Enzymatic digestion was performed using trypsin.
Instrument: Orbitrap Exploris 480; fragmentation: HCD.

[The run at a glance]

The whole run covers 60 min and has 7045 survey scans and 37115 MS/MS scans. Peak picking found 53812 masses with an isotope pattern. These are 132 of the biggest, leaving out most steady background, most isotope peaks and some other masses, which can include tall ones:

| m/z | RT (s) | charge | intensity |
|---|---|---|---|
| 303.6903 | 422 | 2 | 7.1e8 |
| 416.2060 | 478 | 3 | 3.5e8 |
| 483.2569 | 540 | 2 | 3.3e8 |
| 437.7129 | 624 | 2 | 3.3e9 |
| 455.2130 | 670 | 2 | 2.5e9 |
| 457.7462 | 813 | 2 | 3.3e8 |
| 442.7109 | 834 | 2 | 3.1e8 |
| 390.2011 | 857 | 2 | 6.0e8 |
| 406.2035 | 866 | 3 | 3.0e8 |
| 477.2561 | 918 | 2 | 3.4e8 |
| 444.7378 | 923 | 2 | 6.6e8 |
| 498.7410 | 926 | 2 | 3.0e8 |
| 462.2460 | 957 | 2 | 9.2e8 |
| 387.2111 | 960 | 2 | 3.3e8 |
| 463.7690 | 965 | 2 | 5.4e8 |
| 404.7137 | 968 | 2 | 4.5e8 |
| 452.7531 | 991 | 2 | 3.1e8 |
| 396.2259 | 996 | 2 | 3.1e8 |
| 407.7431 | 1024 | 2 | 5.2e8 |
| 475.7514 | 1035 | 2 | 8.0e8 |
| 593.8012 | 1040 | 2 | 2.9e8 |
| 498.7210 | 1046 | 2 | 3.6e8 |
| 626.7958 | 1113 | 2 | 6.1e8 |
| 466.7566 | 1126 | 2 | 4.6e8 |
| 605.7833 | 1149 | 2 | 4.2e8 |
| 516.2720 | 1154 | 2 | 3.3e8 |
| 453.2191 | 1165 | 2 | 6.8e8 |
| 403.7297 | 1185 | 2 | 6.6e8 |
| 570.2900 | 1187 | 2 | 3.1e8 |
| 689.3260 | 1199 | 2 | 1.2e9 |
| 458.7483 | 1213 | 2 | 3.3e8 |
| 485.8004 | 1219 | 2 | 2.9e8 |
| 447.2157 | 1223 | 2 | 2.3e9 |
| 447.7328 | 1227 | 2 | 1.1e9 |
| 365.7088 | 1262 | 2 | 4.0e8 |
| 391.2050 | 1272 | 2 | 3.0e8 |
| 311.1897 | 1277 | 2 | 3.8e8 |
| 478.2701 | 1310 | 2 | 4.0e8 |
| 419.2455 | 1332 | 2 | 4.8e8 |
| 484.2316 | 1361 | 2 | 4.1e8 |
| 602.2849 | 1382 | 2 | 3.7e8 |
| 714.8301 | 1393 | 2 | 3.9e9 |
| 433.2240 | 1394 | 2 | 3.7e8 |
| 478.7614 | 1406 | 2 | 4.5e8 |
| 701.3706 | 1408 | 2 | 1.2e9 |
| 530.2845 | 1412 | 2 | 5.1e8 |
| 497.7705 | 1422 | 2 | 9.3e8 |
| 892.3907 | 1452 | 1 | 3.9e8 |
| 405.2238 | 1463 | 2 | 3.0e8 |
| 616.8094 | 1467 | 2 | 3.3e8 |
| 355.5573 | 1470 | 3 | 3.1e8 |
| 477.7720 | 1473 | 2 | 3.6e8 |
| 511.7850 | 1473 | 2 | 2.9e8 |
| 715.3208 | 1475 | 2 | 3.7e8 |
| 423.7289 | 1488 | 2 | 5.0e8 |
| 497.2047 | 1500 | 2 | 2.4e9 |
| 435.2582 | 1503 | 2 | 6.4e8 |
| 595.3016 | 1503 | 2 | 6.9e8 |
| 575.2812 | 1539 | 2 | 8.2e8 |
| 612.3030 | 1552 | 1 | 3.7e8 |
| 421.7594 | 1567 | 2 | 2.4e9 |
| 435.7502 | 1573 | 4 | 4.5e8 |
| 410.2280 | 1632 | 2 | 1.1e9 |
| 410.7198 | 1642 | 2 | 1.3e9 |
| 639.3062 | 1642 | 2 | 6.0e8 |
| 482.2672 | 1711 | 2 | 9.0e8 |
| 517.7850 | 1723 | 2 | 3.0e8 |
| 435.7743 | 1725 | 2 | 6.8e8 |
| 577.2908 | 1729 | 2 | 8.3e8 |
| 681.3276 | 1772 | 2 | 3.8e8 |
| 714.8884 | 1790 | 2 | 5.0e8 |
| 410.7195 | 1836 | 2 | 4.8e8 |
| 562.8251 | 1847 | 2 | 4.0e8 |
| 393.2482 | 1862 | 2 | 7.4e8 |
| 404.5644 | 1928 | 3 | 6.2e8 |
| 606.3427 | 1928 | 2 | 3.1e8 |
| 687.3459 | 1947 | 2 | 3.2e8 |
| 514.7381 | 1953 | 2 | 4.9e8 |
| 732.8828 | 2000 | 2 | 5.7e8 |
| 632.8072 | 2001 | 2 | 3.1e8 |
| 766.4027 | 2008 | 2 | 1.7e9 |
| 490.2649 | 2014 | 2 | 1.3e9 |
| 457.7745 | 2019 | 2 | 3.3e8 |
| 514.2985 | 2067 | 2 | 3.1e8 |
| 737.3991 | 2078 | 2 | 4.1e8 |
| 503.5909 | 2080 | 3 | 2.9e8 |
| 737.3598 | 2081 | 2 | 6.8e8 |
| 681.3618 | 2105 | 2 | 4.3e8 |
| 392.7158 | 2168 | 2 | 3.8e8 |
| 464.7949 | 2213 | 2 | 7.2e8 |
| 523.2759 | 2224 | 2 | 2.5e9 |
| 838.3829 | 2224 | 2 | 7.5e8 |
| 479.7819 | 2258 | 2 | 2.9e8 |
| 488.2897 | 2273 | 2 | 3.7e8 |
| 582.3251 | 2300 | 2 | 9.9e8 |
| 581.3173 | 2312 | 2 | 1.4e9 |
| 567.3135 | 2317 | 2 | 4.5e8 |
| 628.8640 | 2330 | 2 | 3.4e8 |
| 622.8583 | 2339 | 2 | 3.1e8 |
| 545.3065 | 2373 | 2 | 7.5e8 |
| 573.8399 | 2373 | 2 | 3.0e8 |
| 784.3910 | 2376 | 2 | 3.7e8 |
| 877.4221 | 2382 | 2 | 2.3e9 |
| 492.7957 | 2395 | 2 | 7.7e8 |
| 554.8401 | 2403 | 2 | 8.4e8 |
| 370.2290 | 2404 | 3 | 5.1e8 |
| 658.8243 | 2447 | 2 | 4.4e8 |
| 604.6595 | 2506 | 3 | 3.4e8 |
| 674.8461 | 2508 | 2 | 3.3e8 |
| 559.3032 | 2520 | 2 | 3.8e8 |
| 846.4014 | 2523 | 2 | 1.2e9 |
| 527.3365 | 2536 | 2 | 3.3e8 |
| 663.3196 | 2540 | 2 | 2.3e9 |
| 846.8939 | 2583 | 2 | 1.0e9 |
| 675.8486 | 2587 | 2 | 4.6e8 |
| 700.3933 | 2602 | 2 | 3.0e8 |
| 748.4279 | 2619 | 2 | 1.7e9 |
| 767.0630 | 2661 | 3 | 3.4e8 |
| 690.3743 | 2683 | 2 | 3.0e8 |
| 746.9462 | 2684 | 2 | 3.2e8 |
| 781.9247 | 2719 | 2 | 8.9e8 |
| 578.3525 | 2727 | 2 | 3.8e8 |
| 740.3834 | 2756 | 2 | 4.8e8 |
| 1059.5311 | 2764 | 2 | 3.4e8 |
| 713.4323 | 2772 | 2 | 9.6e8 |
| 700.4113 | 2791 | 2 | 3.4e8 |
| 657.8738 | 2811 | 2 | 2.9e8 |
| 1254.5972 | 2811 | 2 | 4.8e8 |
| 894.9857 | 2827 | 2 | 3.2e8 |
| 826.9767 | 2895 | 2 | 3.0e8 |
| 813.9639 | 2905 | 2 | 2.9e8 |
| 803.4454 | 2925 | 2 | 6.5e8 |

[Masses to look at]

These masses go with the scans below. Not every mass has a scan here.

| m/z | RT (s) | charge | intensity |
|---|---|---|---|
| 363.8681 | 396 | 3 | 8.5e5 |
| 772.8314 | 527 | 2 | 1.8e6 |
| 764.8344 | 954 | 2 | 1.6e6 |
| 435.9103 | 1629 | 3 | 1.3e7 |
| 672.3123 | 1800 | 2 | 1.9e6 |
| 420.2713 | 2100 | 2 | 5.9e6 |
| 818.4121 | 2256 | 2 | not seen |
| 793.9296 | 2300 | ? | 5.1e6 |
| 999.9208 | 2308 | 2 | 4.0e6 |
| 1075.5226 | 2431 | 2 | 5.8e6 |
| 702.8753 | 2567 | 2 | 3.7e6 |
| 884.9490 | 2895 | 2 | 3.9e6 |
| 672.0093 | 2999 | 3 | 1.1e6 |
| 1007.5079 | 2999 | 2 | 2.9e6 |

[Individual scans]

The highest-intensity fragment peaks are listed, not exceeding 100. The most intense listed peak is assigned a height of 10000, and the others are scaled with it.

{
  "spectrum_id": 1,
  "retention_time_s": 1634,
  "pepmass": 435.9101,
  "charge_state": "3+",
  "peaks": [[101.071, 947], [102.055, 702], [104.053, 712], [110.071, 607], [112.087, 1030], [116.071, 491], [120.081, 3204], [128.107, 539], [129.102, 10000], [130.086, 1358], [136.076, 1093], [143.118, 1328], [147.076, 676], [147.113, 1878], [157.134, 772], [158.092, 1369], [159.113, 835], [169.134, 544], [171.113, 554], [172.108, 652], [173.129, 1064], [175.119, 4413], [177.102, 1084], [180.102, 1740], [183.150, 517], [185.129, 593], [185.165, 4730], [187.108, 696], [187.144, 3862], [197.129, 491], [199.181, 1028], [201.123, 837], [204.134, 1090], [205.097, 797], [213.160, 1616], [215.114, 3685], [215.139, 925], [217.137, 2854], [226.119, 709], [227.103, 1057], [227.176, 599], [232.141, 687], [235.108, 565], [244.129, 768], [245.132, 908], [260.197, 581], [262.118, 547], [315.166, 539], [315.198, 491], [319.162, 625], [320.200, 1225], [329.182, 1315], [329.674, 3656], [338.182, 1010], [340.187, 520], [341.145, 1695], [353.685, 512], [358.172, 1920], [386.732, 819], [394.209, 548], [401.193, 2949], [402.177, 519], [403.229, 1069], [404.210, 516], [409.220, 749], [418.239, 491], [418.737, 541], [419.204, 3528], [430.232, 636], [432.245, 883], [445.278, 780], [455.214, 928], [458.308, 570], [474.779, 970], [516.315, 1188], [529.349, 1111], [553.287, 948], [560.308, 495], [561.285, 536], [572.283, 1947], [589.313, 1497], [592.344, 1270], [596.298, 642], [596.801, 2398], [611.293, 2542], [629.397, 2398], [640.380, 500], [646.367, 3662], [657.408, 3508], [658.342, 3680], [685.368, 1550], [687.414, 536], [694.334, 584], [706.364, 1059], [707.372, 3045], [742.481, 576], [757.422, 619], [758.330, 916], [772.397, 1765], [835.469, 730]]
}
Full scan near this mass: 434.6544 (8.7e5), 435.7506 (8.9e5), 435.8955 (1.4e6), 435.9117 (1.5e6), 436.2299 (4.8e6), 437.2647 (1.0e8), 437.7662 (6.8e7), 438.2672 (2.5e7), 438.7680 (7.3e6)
Top hit: KGGDIKDFANLK (0.99)
Interpreted peaks: {"129.102": "y1-H2O", "120.081": "imm(F)", "707.372": "y6", "358.172": "b4", "147.113": "y1", "341.145": "b4-NH3", "589.313": "y11^2", "130.086": "y1-NH3", "592.344": "y5", "474.779": "y8^2", "445.278": "y4", "835.469": "y7", "226.119": "b3-NH3", "430.232": "parent-NH3^3", "260.197": "y2", "418.239": "y7^2"}

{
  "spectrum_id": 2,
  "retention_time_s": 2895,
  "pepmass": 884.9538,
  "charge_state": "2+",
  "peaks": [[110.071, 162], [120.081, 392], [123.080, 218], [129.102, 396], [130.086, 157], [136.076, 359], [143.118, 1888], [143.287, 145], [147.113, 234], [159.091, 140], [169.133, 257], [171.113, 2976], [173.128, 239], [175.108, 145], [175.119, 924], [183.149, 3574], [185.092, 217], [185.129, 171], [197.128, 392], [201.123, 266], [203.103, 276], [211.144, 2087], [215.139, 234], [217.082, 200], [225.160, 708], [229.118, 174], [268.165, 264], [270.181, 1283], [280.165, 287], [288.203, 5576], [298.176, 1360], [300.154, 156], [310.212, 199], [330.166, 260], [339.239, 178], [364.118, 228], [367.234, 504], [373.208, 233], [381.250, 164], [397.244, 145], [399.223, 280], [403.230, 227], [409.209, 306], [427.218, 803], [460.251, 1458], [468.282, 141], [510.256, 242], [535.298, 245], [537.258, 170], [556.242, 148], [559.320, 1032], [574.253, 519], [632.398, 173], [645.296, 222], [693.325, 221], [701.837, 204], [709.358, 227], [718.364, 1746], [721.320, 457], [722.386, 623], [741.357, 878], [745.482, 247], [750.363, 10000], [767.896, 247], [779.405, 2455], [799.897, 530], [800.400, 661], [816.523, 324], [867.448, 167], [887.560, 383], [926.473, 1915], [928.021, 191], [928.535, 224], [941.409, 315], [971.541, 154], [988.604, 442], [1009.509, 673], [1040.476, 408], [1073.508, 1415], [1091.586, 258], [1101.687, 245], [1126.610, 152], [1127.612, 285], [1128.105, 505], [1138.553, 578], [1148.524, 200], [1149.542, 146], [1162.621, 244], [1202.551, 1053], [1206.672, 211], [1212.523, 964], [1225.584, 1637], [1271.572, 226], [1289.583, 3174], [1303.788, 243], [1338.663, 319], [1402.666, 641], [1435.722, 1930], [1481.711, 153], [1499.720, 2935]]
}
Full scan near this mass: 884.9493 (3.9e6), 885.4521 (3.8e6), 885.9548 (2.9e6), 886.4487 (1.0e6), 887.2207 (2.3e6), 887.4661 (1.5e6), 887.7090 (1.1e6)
Top hit: GLVPLSEM[+15.9949]FGYVGDLR (0.99)
Interpreted peaks: {"750.363": "y13^2", "288.203": "y2", "183.149": "PL-CO internal", "1289.583": "y11", "171.113": "b2", "1499.720": "y13", "779.405": "y7", "211.144": "PL internal", "1435.722": "y13-CH4SO", "926.473": "y8", "143.118": "a2", "718.364": "y13-CH4SO^2", "1225.584": "y11-CH4SO", "460.251": "y4", "1073.508": "y9", "298.176": "PLS internal", "270.181": "b3", "1202.551": "y10", "559.320": "y5", "175.119": "y1", "741.357": "y13-H2O^2", "427.218": "PLSE internal", "1009.509": "y9-CH4SO", "800.400": "y14^2+i", "1402.666": "y12", "722.386": "y6", "1138.553": "y10-CH4SO", "799.897": "y14^2", "574.253": "PLSEM[+15.9949] internal", "367.234": "b4", "721.320": "PLSEM[+15.9949]F internal", "197.128": "VP internal", "120.081": "imm(F)", "136.076": "imm(Y)", "1338.663": "y12-CH4SO", "280.165": "PLS-H2O internal", "201.123": "LS internal", "330.166": "LSE internal", "169.133": "VP-CO internal", "767.896": "y14-CH4SO^2", "173.128": "LS-CO internal", "364.118": "SEM[+15.9949] internal", "403.230": "y3", "1271.572": "y11-H2O", "645.296": "y11^2", "693.325": "y12-NH3^2", "701.837": "y12^2", "217.082": "SE internal", "310.212": "LVP internal", "339.239": "a4", "229.118": "DL internal", "537.258": "y9^2", "397.244": "VPLS internal"}

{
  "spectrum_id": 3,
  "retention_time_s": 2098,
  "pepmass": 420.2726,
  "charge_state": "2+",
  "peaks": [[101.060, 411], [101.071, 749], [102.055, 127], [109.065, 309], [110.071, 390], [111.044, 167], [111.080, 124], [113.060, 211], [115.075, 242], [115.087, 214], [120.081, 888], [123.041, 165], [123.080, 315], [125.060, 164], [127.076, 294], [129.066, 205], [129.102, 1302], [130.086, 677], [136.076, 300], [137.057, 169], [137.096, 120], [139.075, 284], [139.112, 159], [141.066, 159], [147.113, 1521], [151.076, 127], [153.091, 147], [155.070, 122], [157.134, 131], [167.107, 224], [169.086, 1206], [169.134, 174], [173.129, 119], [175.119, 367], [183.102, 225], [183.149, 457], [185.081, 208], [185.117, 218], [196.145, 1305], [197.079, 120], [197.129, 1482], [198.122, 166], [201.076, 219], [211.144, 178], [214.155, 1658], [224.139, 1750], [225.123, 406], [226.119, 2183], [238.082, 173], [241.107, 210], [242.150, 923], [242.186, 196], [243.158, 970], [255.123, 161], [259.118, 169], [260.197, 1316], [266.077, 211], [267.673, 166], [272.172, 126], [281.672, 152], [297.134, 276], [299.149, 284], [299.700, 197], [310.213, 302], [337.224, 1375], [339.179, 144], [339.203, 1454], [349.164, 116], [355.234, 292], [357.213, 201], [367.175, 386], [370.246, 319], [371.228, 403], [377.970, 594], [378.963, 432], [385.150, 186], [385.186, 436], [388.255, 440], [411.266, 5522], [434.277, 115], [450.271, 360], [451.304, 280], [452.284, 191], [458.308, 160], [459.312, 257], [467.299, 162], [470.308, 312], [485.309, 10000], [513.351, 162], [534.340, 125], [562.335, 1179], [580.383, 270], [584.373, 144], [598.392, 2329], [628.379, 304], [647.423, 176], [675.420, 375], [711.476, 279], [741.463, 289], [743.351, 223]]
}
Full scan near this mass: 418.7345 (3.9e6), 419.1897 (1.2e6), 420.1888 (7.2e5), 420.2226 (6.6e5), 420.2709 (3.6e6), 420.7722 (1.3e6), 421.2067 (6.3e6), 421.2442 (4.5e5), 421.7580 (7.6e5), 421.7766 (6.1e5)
Top hit: QLIPQLK (0.99)
Interpreted peaks: {"485.309": "y4", "411.266": "parent-H2O^2", "598.392": "y5", "226.119": "PQ internal", "224.139": "b2-H2O", "214.155": "a2", "147.113": "y1", "339.203": "IPQ internal", "337.224": "b3-H2O", "260.197": "y2", "129.102": "y1-H2O", "562.335": "b5-H2O", "243.158": "y4^2", "242.150": "b2", "101.071": "a1", "130.086": "y1-NH3", "183.149": "IP-CO internal", "388.255": "y3", "225.123": "b2-NH3", "371.228": "y3-NH3", "675.420": "b6-H2O", "370.246": "y3-H2O", "355.234": "b3", "711.476": "y6", "299.700": "y5^2", "242.186": "y2-H2O", "452.284": "b4", "211.144": "IP internal", "198.122": "PQ-CO internal", "467.299": "y4-H2O", "434.277": "b4-H2O"}

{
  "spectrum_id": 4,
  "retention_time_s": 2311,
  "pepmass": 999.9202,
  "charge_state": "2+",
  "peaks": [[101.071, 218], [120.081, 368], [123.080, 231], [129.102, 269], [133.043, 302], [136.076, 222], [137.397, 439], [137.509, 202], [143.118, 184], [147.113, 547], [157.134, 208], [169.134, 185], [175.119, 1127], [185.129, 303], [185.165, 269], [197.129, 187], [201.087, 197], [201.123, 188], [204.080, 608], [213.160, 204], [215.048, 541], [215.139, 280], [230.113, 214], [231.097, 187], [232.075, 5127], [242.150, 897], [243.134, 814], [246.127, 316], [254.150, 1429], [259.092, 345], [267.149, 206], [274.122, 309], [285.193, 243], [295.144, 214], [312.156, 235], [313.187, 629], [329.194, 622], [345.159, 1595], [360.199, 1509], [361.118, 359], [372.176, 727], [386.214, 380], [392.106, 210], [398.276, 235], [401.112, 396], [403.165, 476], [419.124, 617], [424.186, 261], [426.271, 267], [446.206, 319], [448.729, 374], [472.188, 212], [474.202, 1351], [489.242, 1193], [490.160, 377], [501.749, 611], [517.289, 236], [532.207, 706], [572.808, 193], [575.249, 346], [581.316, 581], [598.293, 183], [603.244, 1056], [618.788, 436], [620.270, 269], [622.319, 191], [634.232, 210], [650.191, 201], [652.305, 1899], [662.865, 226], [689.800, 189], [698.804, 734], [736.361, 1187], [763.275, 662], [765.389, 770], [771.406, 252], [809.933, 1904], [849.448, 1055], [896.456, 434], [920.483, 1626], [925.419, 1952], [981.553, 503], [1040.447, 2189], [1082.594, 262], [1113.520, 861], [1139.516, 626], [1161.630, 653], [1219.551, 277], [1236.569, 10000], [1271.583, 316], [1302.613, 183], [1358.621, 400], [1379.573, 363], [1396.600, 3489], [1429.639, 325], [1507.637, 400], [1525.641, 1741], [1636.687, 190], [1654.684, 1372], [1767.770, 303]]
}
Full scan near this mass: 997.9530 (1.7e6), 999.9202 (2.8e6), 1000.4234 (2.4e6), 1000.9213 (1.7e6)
Top hit: AC[+57.0215]IEEC[+57.0215]PVDC[+57.0215]IYEGQR (0.99)
Interpreted peaks: {"1236.569": "y10", "232.075": "b2", "1396.600": "y11", "1040.447": "y8", "925.419": "y7", "652.305": "y5", "1525.641": "y12", "345.159": "b3", "360.199": "y3", "1654.684": "y13", "474.202": "b4", "489.242": "y4", "175.119": "y1", "603.244": "b5", "243.134": "IE internal", "765.389": "y6", "698.804": "y11^2", "372.176": "IEE internal", "532.207": "C[+57.0215]IEE internal", "763.275": "b6", "1139.516": "y9", "419.124": "EEC[+57.0215] internal", "204.080": "a2", "403.165": "C[+57.0215]IE internal", "618.788": "y10^2", "1507.637": "y12-H2O", "401.112": "EEC[+57.0215]-H2O internal", "1379.573": "y11-NH3", "575.249": "a5", "259.092": "EE internal", "446.206": "a4", "246.127": "C[+57.0215]I-CO internal", "274.122": "C[+57.0215]I internal", "1767.770": "y14", "133.043": "imm(C(cam))", "215.139": "IE-CO internal", "1219.551": "y10-NH3", "312.156": "PVD internal", "136.076": "imm(Y)", "101.071": "imm(Q)", "472.188": "C[+57.0215]PVD internal", "1636.687": "y13-H2O", "689.800": "y11-H2O^2", "197.129": "PV internal", "231.097": "EE-CO internal", "169.134": "PV-CO internal"}

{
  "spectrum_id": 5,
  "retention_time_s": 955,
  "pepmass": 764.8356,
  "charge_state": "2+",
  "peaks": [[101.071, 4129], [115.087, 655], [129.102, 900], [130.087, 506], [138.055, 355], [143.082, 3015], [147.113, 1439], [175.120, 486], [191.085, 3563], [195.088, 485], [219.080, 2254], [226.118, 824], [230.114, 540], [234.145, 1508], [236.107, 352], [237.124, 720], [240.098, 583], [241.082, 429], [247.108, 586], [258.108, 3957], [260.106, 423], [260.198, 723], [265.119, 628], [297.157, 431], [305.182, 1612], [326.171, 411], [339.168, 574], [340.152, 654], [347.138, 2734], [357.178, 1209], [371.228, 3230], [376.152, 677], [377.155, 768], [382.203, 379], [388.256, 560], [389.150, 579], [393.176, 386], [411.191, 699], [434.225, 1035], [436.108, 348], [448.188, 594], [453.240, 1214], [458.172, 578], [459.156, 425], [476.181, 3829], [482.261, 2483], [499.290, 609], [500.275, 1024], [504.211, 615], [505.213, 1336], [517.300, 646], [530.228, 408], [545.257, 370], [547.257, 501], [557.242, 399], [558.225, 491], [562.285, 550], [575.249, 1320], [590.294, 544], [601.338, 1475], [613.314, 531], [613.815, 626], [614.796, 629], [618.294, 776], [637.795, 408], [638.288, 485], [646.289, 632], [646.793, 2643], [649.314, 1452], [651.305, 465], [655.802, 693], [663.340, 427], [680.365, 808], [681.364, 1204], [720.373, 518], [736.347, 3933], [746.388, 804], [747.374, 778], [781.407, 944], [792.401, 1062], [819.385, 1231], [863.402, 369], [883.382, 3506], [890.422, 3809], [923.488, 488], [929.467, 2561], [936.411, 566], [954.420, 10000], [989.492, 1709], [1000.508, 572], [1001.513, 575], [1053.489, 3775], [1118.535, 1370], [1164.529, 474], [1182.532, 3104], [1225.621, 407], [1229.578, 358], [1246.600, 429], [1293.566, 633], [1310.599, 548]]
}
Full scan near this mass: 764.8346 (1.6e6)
Top hit: SMQEVAM[+15.9949]SSQEASK (0.99)
Interpreted peaks: {"954.420": "y9", "101.071": "imm(Q)", "258.108": "QE internal", "736.347": "y7", "476.181": "b4", "890.422": "y9-CH4SO", "1053.489": "y10", "191.085": "a2", "883.382": "y8", "1182.532": "y11", "347.138": "b3", "646.793": "y12-H2O^2", "219.080": "b2", "989.492": "y10-CH4SO", "305.182": "y3", "234.145": "y2", "649.314": "y6", "147.113": "y1", "1118.535": "y11-CH4SO", "575.249": "b5", "819.385": "y8-CH4SO", "357.178": "QEV internal", "434.225": "y4", "129.102": "y1-H2O", "618.294": "a6", "655.802": "y12^2", "1293.566": "y12-NH3", "646.289": "b6", "448.188": "a4", "240.098": "QE-H2O internal", "389.150": "MQE internal", "458.172": "b4-H2O", "339.168": "QEV-H2O internal", "936.411": "y9-H2O", "562.285": "y5", "1310.599": "y12", "230.114": "QE-CO internal", "130.087": "y1-NH3", "547.257": "a5", "558.225": "b5-NH3", "1164.529": "y11-H2O", "459.156": "b4-NH3", "260.106": "MQ internal", "557.242": "b5-H2O", "545.257": "y5-NH3"}

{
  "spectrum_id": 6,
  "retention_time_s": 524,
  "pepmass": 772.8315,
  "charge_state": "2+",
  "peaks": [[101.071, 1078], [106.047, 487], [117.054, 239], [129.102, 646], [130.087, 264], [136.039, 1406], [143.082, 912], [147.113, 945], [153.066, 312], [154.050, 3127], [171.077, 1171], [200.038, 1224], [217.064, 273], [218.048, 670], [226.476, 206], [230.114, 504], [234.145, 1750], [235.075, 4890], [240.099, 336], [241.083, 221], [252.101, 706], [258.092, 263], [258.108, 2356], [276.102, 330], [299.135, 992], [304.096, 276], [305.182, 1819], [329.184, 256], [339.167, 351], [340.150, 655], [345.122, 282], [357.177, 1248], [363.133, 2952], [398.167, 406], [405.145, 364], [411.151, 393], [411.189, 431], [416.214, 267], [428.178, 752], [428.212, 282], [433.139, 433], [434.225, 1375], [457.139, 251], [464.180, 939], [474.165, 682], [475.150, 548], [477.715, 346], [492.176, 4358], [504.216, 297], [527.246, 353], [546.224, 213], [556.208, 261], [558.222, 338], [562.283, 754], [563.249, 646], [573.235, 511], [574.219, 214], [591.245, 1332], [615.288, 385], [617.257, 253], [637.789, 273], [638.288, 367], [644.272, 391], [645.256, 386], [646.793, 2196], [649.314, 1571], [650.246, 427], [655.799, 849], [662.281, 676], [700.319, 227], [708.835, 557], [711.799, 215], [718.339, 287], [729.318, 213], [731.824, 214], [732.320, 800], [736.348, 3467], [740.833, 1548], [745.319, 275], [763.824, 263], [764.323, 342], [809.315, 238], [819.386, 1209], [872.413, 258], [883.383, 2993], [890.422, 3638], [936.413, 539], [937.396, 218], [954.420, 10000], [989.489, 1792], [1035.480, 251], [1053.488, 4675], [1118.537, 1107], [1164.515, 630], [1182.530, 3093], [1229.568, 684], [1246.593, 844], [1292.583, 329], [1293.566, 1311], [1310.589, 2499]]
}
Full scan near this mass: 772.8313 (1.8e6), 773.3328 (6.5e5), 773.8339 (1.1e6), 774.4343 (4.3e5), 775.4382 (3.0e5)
Compared with scan 5, this peptide measures about 15.99 Da heavier. Recurring here: that scan's y6, y7, y8, y9, y10, y11, y12 and y12^2. Shifted by that mass: that scan's b2 to 235.075, b3 to 363.133, b4 to 492.176, b5 to 591.245, b6 to 662.281.
Top hit: SM[+15.9949]QEVAM[+15.9949]SSQEASK (0.99)
Interpreted peaks: {"954.420": "y9", "235.075": "b2", "1053.488": "y10", "492.176": "b4", "890.422": "y9-CH4SO", "736.348": "y7", "1182.530": "y11", "883.383": "y8", "363.133": "b3", "1310.589": "y12", "258.108": "QE internal", "646.793": "y12-H2O^2", "305.182": "y3", "989.489": "y10-CH4SO", "234.145": "y2", "649.314": "y6", "740.833": "parent-CH4SO^2", "434.225": "y4", "591.245": "b5", "1293.566": "y12-NH3", "357.177": "QEV internal", "819.386": "y8-CH4SO", "171.077": "b2-CH4SO", "1118.537": "y11-CH4SO", "101.071": "imm(Q)", "299.135": "b3-CH4SO", "147.113": "y1", "464.180": "a4", "655.799": "y12^2", "1246.593": "y12-CH4SO", "562.283": "y5", "428.178": "b4-CH4SO", "474.165": "b4-H2O", "662.281": "b6", "129.102": "y1-H2O", "563.249": "a5", "1164.515": "y11-H2O", "475.150": "b4-NH3", "936.413": "y9-H2O", "573.235": "b5-H2O", "230.114": "QE-CO internal", "644.272": "b6-H2O", "645.256": "b6-NH3", "405.145": "M[+15.9949]QE internal", "527.246": "y10^2", "339.167": "QEV-H2O internal", "477.715": "y9^2", "764.323": "parent-NH3^2", "240.099": "QE-H2O internal", "276.102": "M[+15.9949]Q internal", "1292.583": "y12-H2O", "504.216": "M[+15.9949]QEV internal", "718.339": "y7-H2O", "428.212": "QEVA internal", "345.122": "b3-H2O", "745.319": "b7-CH4SO", "217.064": "b2-H2O", "416.214": "y4-H2O", "130.087": "y1-NH3", "763.824": "parent-H2O^2", "1035.480": "y10-H2O", "809.315": "b7", "937.396": "y9-NH3", "574.219": "b5-NH3", "729.318": "y13^2"}

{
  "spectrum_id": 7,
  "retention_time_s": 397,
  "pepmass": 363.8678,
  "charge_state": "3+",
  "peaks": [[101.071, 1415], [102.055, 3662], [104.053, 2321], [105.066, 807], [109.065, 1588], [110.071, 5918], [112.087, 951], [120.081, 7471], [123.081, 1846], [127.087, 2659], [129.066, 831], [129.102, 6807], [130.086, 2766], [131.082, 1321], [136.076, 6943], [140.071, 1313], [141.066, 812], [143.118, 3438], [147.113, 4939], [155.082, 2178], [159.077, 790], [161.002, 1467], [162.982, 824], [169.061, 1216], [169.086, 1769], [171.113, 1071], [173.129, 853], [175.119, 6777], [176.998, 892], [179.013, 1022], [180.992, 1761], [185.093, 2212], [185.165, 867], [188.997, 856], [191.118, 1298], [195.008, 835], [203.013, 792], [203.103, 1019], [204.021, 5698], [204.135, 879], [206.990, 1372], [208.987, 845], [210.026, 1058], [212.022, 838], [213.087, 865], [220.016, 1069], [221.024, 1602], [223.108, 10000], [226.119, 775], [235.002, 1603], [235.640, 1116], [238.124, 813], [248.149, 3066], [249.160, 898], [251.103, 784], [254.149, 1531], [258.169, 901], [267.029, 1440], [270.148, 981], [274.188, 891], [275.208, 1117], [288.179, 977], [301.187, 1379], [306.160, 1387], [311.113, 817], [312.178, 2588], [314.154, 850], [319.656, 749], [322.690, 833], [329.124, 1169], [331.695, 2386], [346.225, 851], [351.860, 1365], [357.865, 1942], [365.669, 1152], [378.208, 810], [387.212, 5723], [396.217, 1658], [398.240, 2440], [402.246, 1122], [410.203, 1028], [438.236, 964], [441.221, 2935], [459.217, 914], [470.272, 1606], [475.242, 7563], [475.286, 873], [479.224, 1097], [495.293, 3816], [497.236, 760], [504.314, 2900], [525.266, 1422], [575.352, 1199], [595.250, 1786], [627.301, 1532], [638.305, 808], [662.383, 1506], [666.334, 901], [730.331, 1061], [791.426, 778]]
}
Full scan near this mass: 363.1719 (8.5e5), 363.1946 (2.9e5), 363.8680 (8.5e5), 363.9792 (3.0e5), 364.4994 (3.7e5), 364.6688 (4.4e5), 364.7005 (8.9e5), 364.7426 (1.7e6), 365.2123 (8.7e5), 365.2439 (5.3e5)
Top hit: QGIESATQKK (0.99)
Interpreted peaks: {"129.102": "y1-H2O", "387.212": "y7-H2O^2", "147.113": "y1", "102.055": "imm(E)", "504.314": "y4", "130.086": "y1-NH3", "331.695": "y6^2", "357.865": "parent-H2O^3", "396.217": "y7^2", "662.383": "y6", "101.071": "a1", "169.061": "b2-NH3", "575.352": "y5", "275.208": "y2", "410.203": "b4-H2O", "288.179": "y5^2", "322.690": "y6-H2O^2", "791.426": "y7", "497.236": "b5-H2O"}

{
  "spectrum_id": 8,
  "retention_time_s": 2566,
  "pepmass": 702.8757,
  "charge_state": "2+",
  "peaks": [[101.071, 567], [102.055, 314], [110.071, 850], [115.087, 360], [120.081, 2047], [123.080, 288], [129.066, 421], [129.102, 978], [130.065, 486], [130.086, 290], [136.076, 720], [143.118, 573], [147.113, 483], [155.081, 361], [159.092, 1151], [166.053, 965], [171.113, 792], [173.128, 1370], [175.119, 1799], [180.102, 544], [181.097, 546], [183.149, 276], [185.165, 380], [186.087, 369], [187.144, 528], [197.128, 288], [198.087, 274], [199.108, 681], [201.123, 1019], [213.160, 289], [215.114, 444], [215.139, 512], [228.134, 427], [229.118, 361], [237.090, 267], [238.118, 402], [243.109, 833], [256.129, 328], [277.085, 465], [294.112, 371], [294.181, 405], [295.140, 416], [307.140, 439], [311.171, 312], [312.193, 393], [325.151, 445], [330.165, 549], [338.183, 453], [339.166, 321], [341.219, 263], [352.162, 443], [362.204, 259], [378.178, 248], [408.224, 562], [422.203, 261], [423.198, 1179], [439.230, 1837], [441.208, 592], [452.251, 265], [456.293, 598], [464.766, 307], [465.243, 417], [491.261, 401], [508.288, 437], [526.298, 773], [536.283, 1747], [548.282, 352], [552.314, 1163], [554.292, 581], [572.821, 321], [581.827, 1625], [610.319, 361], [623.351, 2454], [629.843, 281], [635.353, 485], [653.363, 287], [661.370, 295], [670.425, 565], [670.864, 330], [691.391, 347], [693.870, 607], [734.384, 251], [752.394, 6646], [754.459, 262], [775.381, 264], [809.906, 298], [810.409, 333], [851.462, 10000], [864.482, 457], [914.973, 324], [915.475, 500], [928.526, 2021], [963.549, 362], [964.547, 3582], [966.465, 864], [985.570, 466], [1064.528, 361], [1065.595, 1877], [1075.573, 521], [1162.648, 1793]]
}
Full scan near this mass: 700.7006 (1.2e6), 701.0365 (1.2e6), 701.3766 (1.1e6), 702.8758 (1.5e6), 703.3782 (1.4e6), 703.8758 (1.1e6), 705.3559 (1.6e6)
Top hit: AGGGPTLVEAITYR (0.99)
Interpreted peaks: {"851.462": "y7", "752.394": "y6", "964.547": "y8", "623.351": "y5", "1065.595": "y9", "439.230": "y3", "175.119": "y1", "1162.648": "y10", "536.283": "b7-H2O", "581.827": "y10^2", "423.198": "b6-H2O", "552.314": "y4", "201.123": "VE-CO internal", "243.109": "b4", "171.113": "PT-CO internal", "526.298": "a7", "136.076": "imm(Y)", "199.108": "PT internal", "693.870": "parent-H2O^2", "441.208": "b6", "554.292": "b7", "101.071": "a2", "181.097": "PT-H2O internal", "187.144": "TL-CO internal", "215.139": "TL internal", "635.353": "b8-H2O", "338.183": "y2", "215.114": "a4", "129.066": "b2", "294.181": "PTL-H2O internal", "238.118": "GPT-H2O internal", "312.193": "PTL internal", "185.165": "LV-CO internal", "186.087": "b3", "155.081": "GP internal", "229.118": "VE internal", "256.129": "GPT internal", "572.821": "y10-H2O^2", "102.055": "imm(E)", "213.160": "LV internal", "197.128": "TL-H2O internal", "653.363": "b8", "629.843": "y12-H2O^2", "422.203": "y3-NH3", "734.384": "y6-H2O"}

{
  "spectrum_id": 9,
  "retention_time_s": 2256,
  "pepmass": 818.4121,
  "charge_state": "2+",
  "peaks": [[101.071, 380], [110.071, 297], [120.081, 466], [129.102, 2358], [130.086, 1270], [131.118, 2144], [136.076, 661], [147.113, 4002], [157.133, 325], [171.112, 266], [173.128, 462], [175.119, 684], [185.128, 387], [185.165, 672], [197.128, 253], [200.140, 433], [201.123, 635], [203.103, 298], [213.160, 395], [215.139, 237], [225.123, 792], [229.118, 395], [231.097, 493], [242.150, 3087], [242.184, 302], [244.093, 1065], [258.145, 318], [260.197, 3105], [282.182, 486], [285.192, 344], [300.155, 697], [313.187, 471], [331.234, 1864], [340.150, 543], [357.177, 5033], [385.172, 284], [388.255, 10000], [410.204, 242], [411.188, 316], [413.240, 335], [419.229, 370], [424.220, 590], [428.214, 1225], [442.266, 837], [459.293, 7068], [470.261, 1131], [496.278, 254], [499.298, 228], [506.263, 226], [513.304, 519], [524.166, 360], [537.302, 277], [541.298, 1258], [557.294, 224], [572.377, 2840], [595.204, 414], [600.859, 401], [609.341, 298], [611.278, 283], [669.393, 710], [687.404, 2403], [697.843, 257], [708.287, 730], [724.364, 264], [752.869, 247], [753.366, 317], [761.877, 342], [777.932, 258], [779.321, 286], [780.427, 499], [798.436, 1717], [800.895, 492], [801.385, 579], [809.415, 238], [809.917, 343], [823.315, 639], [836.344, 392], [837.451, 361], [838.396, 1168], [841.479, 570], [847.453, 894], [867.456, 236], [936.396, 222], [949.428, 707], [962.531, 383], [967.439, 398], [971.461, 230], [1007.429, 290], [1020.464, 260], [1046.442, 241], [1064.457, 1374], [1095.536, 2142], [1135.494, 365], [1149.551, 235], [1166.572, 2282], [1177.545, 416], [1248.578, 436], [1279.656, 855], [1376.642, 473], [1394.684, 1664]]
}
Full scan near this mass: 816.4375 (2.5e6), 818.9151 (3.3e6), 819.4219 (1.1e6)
Top hit: LQDLAKEC[+47.9847]DLAGAIK (0.90)
Interpreted peaks: {"388.255": "y4", "459.293": "y5", "357.177": "b3", "147.113": "y1", "260.197": "y2", "242.150": "b2", "572.377": "y6", "687.404": "y7", "129.102": "y1-H2O", "1166.572": "y11", "1095.536": "y10", "331.234": "y3", "798.436": "b7", "1394.684": "y13", "1064.457": "b9", "130.086": "y1-NH3", "541.298": "b5", "428.214": "QDLA internal", "838.396": "y8", "470.261": "b4", "244.093": "QD internal", "1279.656": "y12", "442.266": "y5-NH3", "225.123": "b2-NH3", "669.393": "b6", "949.428": "b8", "300.155": "DLA internal", "201.123": "DL-CO internal", "340.150": "b3-NH3", "513.304": "a5", "780.427": "b7-H2O", "1376.642": "b13", "313.187": "LAGA internal", "1248.578": "b11", "200.140": "AK internal", "1177.545": "b10", "967.439": "y9", "229.118": "DL internal", "185.128": "LA internal", "101.071": "imm(Q)", "524.166": "KEC[+47.9847]D internal", "809.917": "parent-H2O^2+i", "761.877": "y14^2", "157.133": "LA-CO internal", "258.145": "KE internal", "753.366": "y14-NH3^2", "411.188": "y8-NH3^2", "242.184": "y2-H2O", "697.843": "y13^2", "752.869": "y14-H2O^2", "1046.442": "b9-H2O", "809.415": "parent-H2O^2", "1149.551": "y11-NH3"}

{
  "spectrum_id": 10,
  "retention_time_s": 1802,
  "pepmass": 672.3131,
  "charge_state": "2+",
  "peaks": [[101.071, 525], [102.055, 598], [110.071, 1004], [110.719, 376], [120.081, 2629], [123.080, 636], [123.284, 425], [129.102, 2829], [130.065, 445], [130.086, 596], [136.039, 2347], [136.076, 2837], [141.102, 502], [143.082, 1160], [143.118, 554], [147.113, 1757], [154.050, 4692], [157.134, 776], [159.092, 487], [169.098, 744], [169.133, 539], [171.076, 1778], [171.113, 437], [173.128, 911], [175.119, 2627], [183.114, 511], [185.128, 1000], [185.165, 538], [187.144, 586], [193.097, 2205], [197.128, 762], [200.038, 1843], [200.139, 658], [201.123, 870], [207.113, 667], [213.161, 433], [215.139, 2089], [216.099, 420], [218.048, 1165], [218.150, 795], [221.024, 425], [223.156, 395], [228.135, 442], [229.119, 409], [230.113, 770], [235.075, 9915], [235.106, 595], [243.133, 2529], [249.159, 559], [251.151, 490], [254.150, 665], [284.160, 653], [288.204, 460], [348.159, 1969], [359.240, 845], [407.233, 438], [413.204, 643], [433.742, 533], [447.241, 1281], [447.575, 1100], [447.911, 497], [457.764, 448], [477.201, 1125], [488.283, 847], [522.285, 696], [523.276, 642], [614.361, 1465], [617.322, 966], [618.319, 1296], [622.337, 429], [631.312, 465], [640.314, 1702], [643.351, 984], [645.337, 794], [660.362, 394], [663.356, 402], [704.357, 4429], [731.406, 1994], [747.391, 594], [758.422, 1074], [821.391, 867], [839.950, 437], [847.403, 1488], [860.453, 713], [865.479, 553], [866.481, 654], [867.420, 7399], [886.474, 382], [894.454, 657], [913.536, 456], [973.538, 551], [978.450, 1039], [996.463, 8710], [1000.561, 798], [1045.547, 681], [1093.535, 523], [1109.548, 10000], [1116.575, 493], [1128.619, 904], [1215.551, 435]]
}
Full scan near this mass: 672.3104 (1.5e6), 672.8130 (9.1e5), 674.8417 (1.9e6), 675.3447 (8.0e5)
Top hit: SM[+15.9949]IEYSEEALR (0.99)
Interpreted peaks: {"1109.548": "y9", "235.075": "b2", "996.463": "y8", "867.420": "y7", "704.357": "y6", "136.076": "imm(Y)", "175.119": "y1", "243.133": "IE internal", "215.139": "IE-CO internal", "348.159": "b3", "171.076": "b2-CH4SO", "640.314": "parent-CH4SO^2", "477.201": "b4", "978.450": "y8-H2O", "185.128": "AL internal", "617.322": "y5", "488.283": "y4", "359.240": "y3", "157.134": "AL-CO internal", "284.160": "b3-CH4SO", "413.204": "b4-CH4SO", "102.055": "imm(E)", "288.204": "y2"}

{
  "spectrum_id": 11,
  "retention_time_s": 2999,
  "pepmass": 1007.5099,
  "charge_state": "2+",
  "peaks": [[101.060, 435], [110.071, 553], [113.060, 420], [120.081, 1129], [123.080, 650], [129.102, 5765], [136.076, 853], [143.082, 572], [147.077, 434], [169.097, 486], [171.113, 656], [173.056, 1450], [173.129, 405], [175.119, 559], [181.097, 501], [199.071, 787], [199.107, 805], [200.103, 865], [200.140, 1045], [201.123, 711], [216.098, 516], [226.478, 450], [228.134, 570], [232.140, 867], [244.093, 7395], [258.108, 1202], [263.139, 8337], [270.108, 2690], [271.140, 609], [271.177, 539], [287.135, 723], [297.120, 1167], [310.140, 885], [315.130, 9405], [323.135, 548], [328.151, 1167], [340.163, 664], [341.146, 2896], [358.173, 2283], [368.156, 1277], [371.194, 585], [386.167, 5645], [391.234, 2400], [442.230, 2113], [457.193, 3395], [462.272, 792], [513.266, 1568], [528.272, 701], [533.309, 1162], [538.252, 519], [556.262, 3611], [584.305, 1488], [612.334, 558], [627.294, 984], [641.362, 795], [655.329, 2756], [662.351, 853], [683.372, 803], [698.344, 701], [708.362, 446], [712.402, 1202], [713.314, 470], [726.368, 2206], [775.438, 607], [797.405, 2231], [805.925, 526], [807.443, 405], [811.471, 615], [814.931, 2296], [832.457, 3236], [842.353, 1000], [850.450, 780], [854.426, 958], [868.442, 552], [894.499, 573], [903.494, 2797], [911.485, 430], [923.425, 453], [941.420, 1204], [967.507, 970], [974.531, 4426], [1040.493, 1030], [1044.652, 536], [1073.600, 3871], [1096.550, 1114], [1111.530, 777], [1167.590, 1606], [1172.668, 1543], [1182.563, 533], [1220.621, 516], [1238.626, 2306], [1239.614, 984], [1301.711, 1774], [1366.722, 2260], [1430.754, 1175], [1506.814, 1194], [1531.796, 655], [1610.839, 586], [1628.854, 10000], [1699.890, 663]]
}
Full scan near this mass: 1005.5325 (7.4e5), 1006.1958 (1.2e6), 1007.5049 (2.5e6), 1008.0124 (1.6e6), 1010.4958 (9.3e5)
Top hit: DGAAAPTEEVVAAGLEAAKPF (0.99)
Interpreted peaks: {"1628.854": "y16", "315.130": "b4", "263.139": "y2", "244.093": "b3", "386.167": "b5", "974.531": "y10", "1073.600": "y11", "556.262": "PTEEV internal", "457.193": "PTEE internal", "832.457": "y8", "903.494": "y9", "655.329": "PTEEVV internal", "391.234": "y3", "814.931": "y16^2", "358.173": "a5", "1301.711": "y13", "1172.668": "y12", "173.056": "b2", "368.156": "b5-H2O", "941.420": "b10", "1430.754": "y14", "297.120": "b4-H2O", "328.151": "PTE internal", "533.309": "y5", "120.081": "imm(F)", "200.140": "AK internal", "1040.493": "b11", "842.353": "b9", "310.140": "PTE-H2O internal", "200.103": "GAA internal", "662.351": "y6", "199.107": "PT internal", "462.272": "y4", "850.450": "y17^2", "1111.530": "b12", "287.135": "a4", "1699.890": "y17", "171.113": "VA internal", "1531.796": "y15", "271.140": "GAAA internal", "775.438": "y7", "1610.839": "y16-H2O", "371.194": "AGLE internal", "143.082": "AA internal", "271.177": "AAK internal", "1182.563": "b13", "805.925": "y16-H2O^2", "216.098": "a3", "181.097": "PT-H2O internal", "169.097": "AP internal", "713.314": "b8"}

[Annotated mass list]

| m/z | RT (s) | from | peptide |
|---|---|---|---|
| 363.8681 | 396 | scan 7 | QGIESATQKK |
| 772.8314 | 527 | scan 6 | SM[+15.9949]QEVAM[+15.9949]SSQEASK |
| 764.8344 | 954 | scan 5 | SMQEVAM[+15.9949]SSQEASK |
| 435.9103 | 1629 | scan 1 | KGGDIKDFANLK |
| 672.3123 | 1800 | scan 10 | SM[+15.9949]IEYSEEALR |
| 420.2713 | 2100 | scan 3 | QLIPQLK |
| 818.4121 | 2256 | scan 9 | LQDLAKEC[+47.9847]DLAGAIK |
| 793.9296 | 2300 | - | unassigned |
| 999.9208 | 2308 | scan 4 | AC[+57.0215]IEEC[+57.0215]PVDC[+57.0215]IYEGQR |
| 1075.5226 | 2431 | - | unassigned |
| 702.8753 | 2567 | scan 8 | AGGGPTLVEAITYR |
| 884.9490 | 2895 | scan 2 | GLVPLSEM[+15.9949]FGYVGDLR |
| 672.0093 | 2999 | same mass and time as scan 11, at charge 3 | DGAAAPTEEVVAAGLEAAKPF |
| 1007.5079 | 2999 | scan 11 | DGAAAPTEEVVAAGLEAAKPF |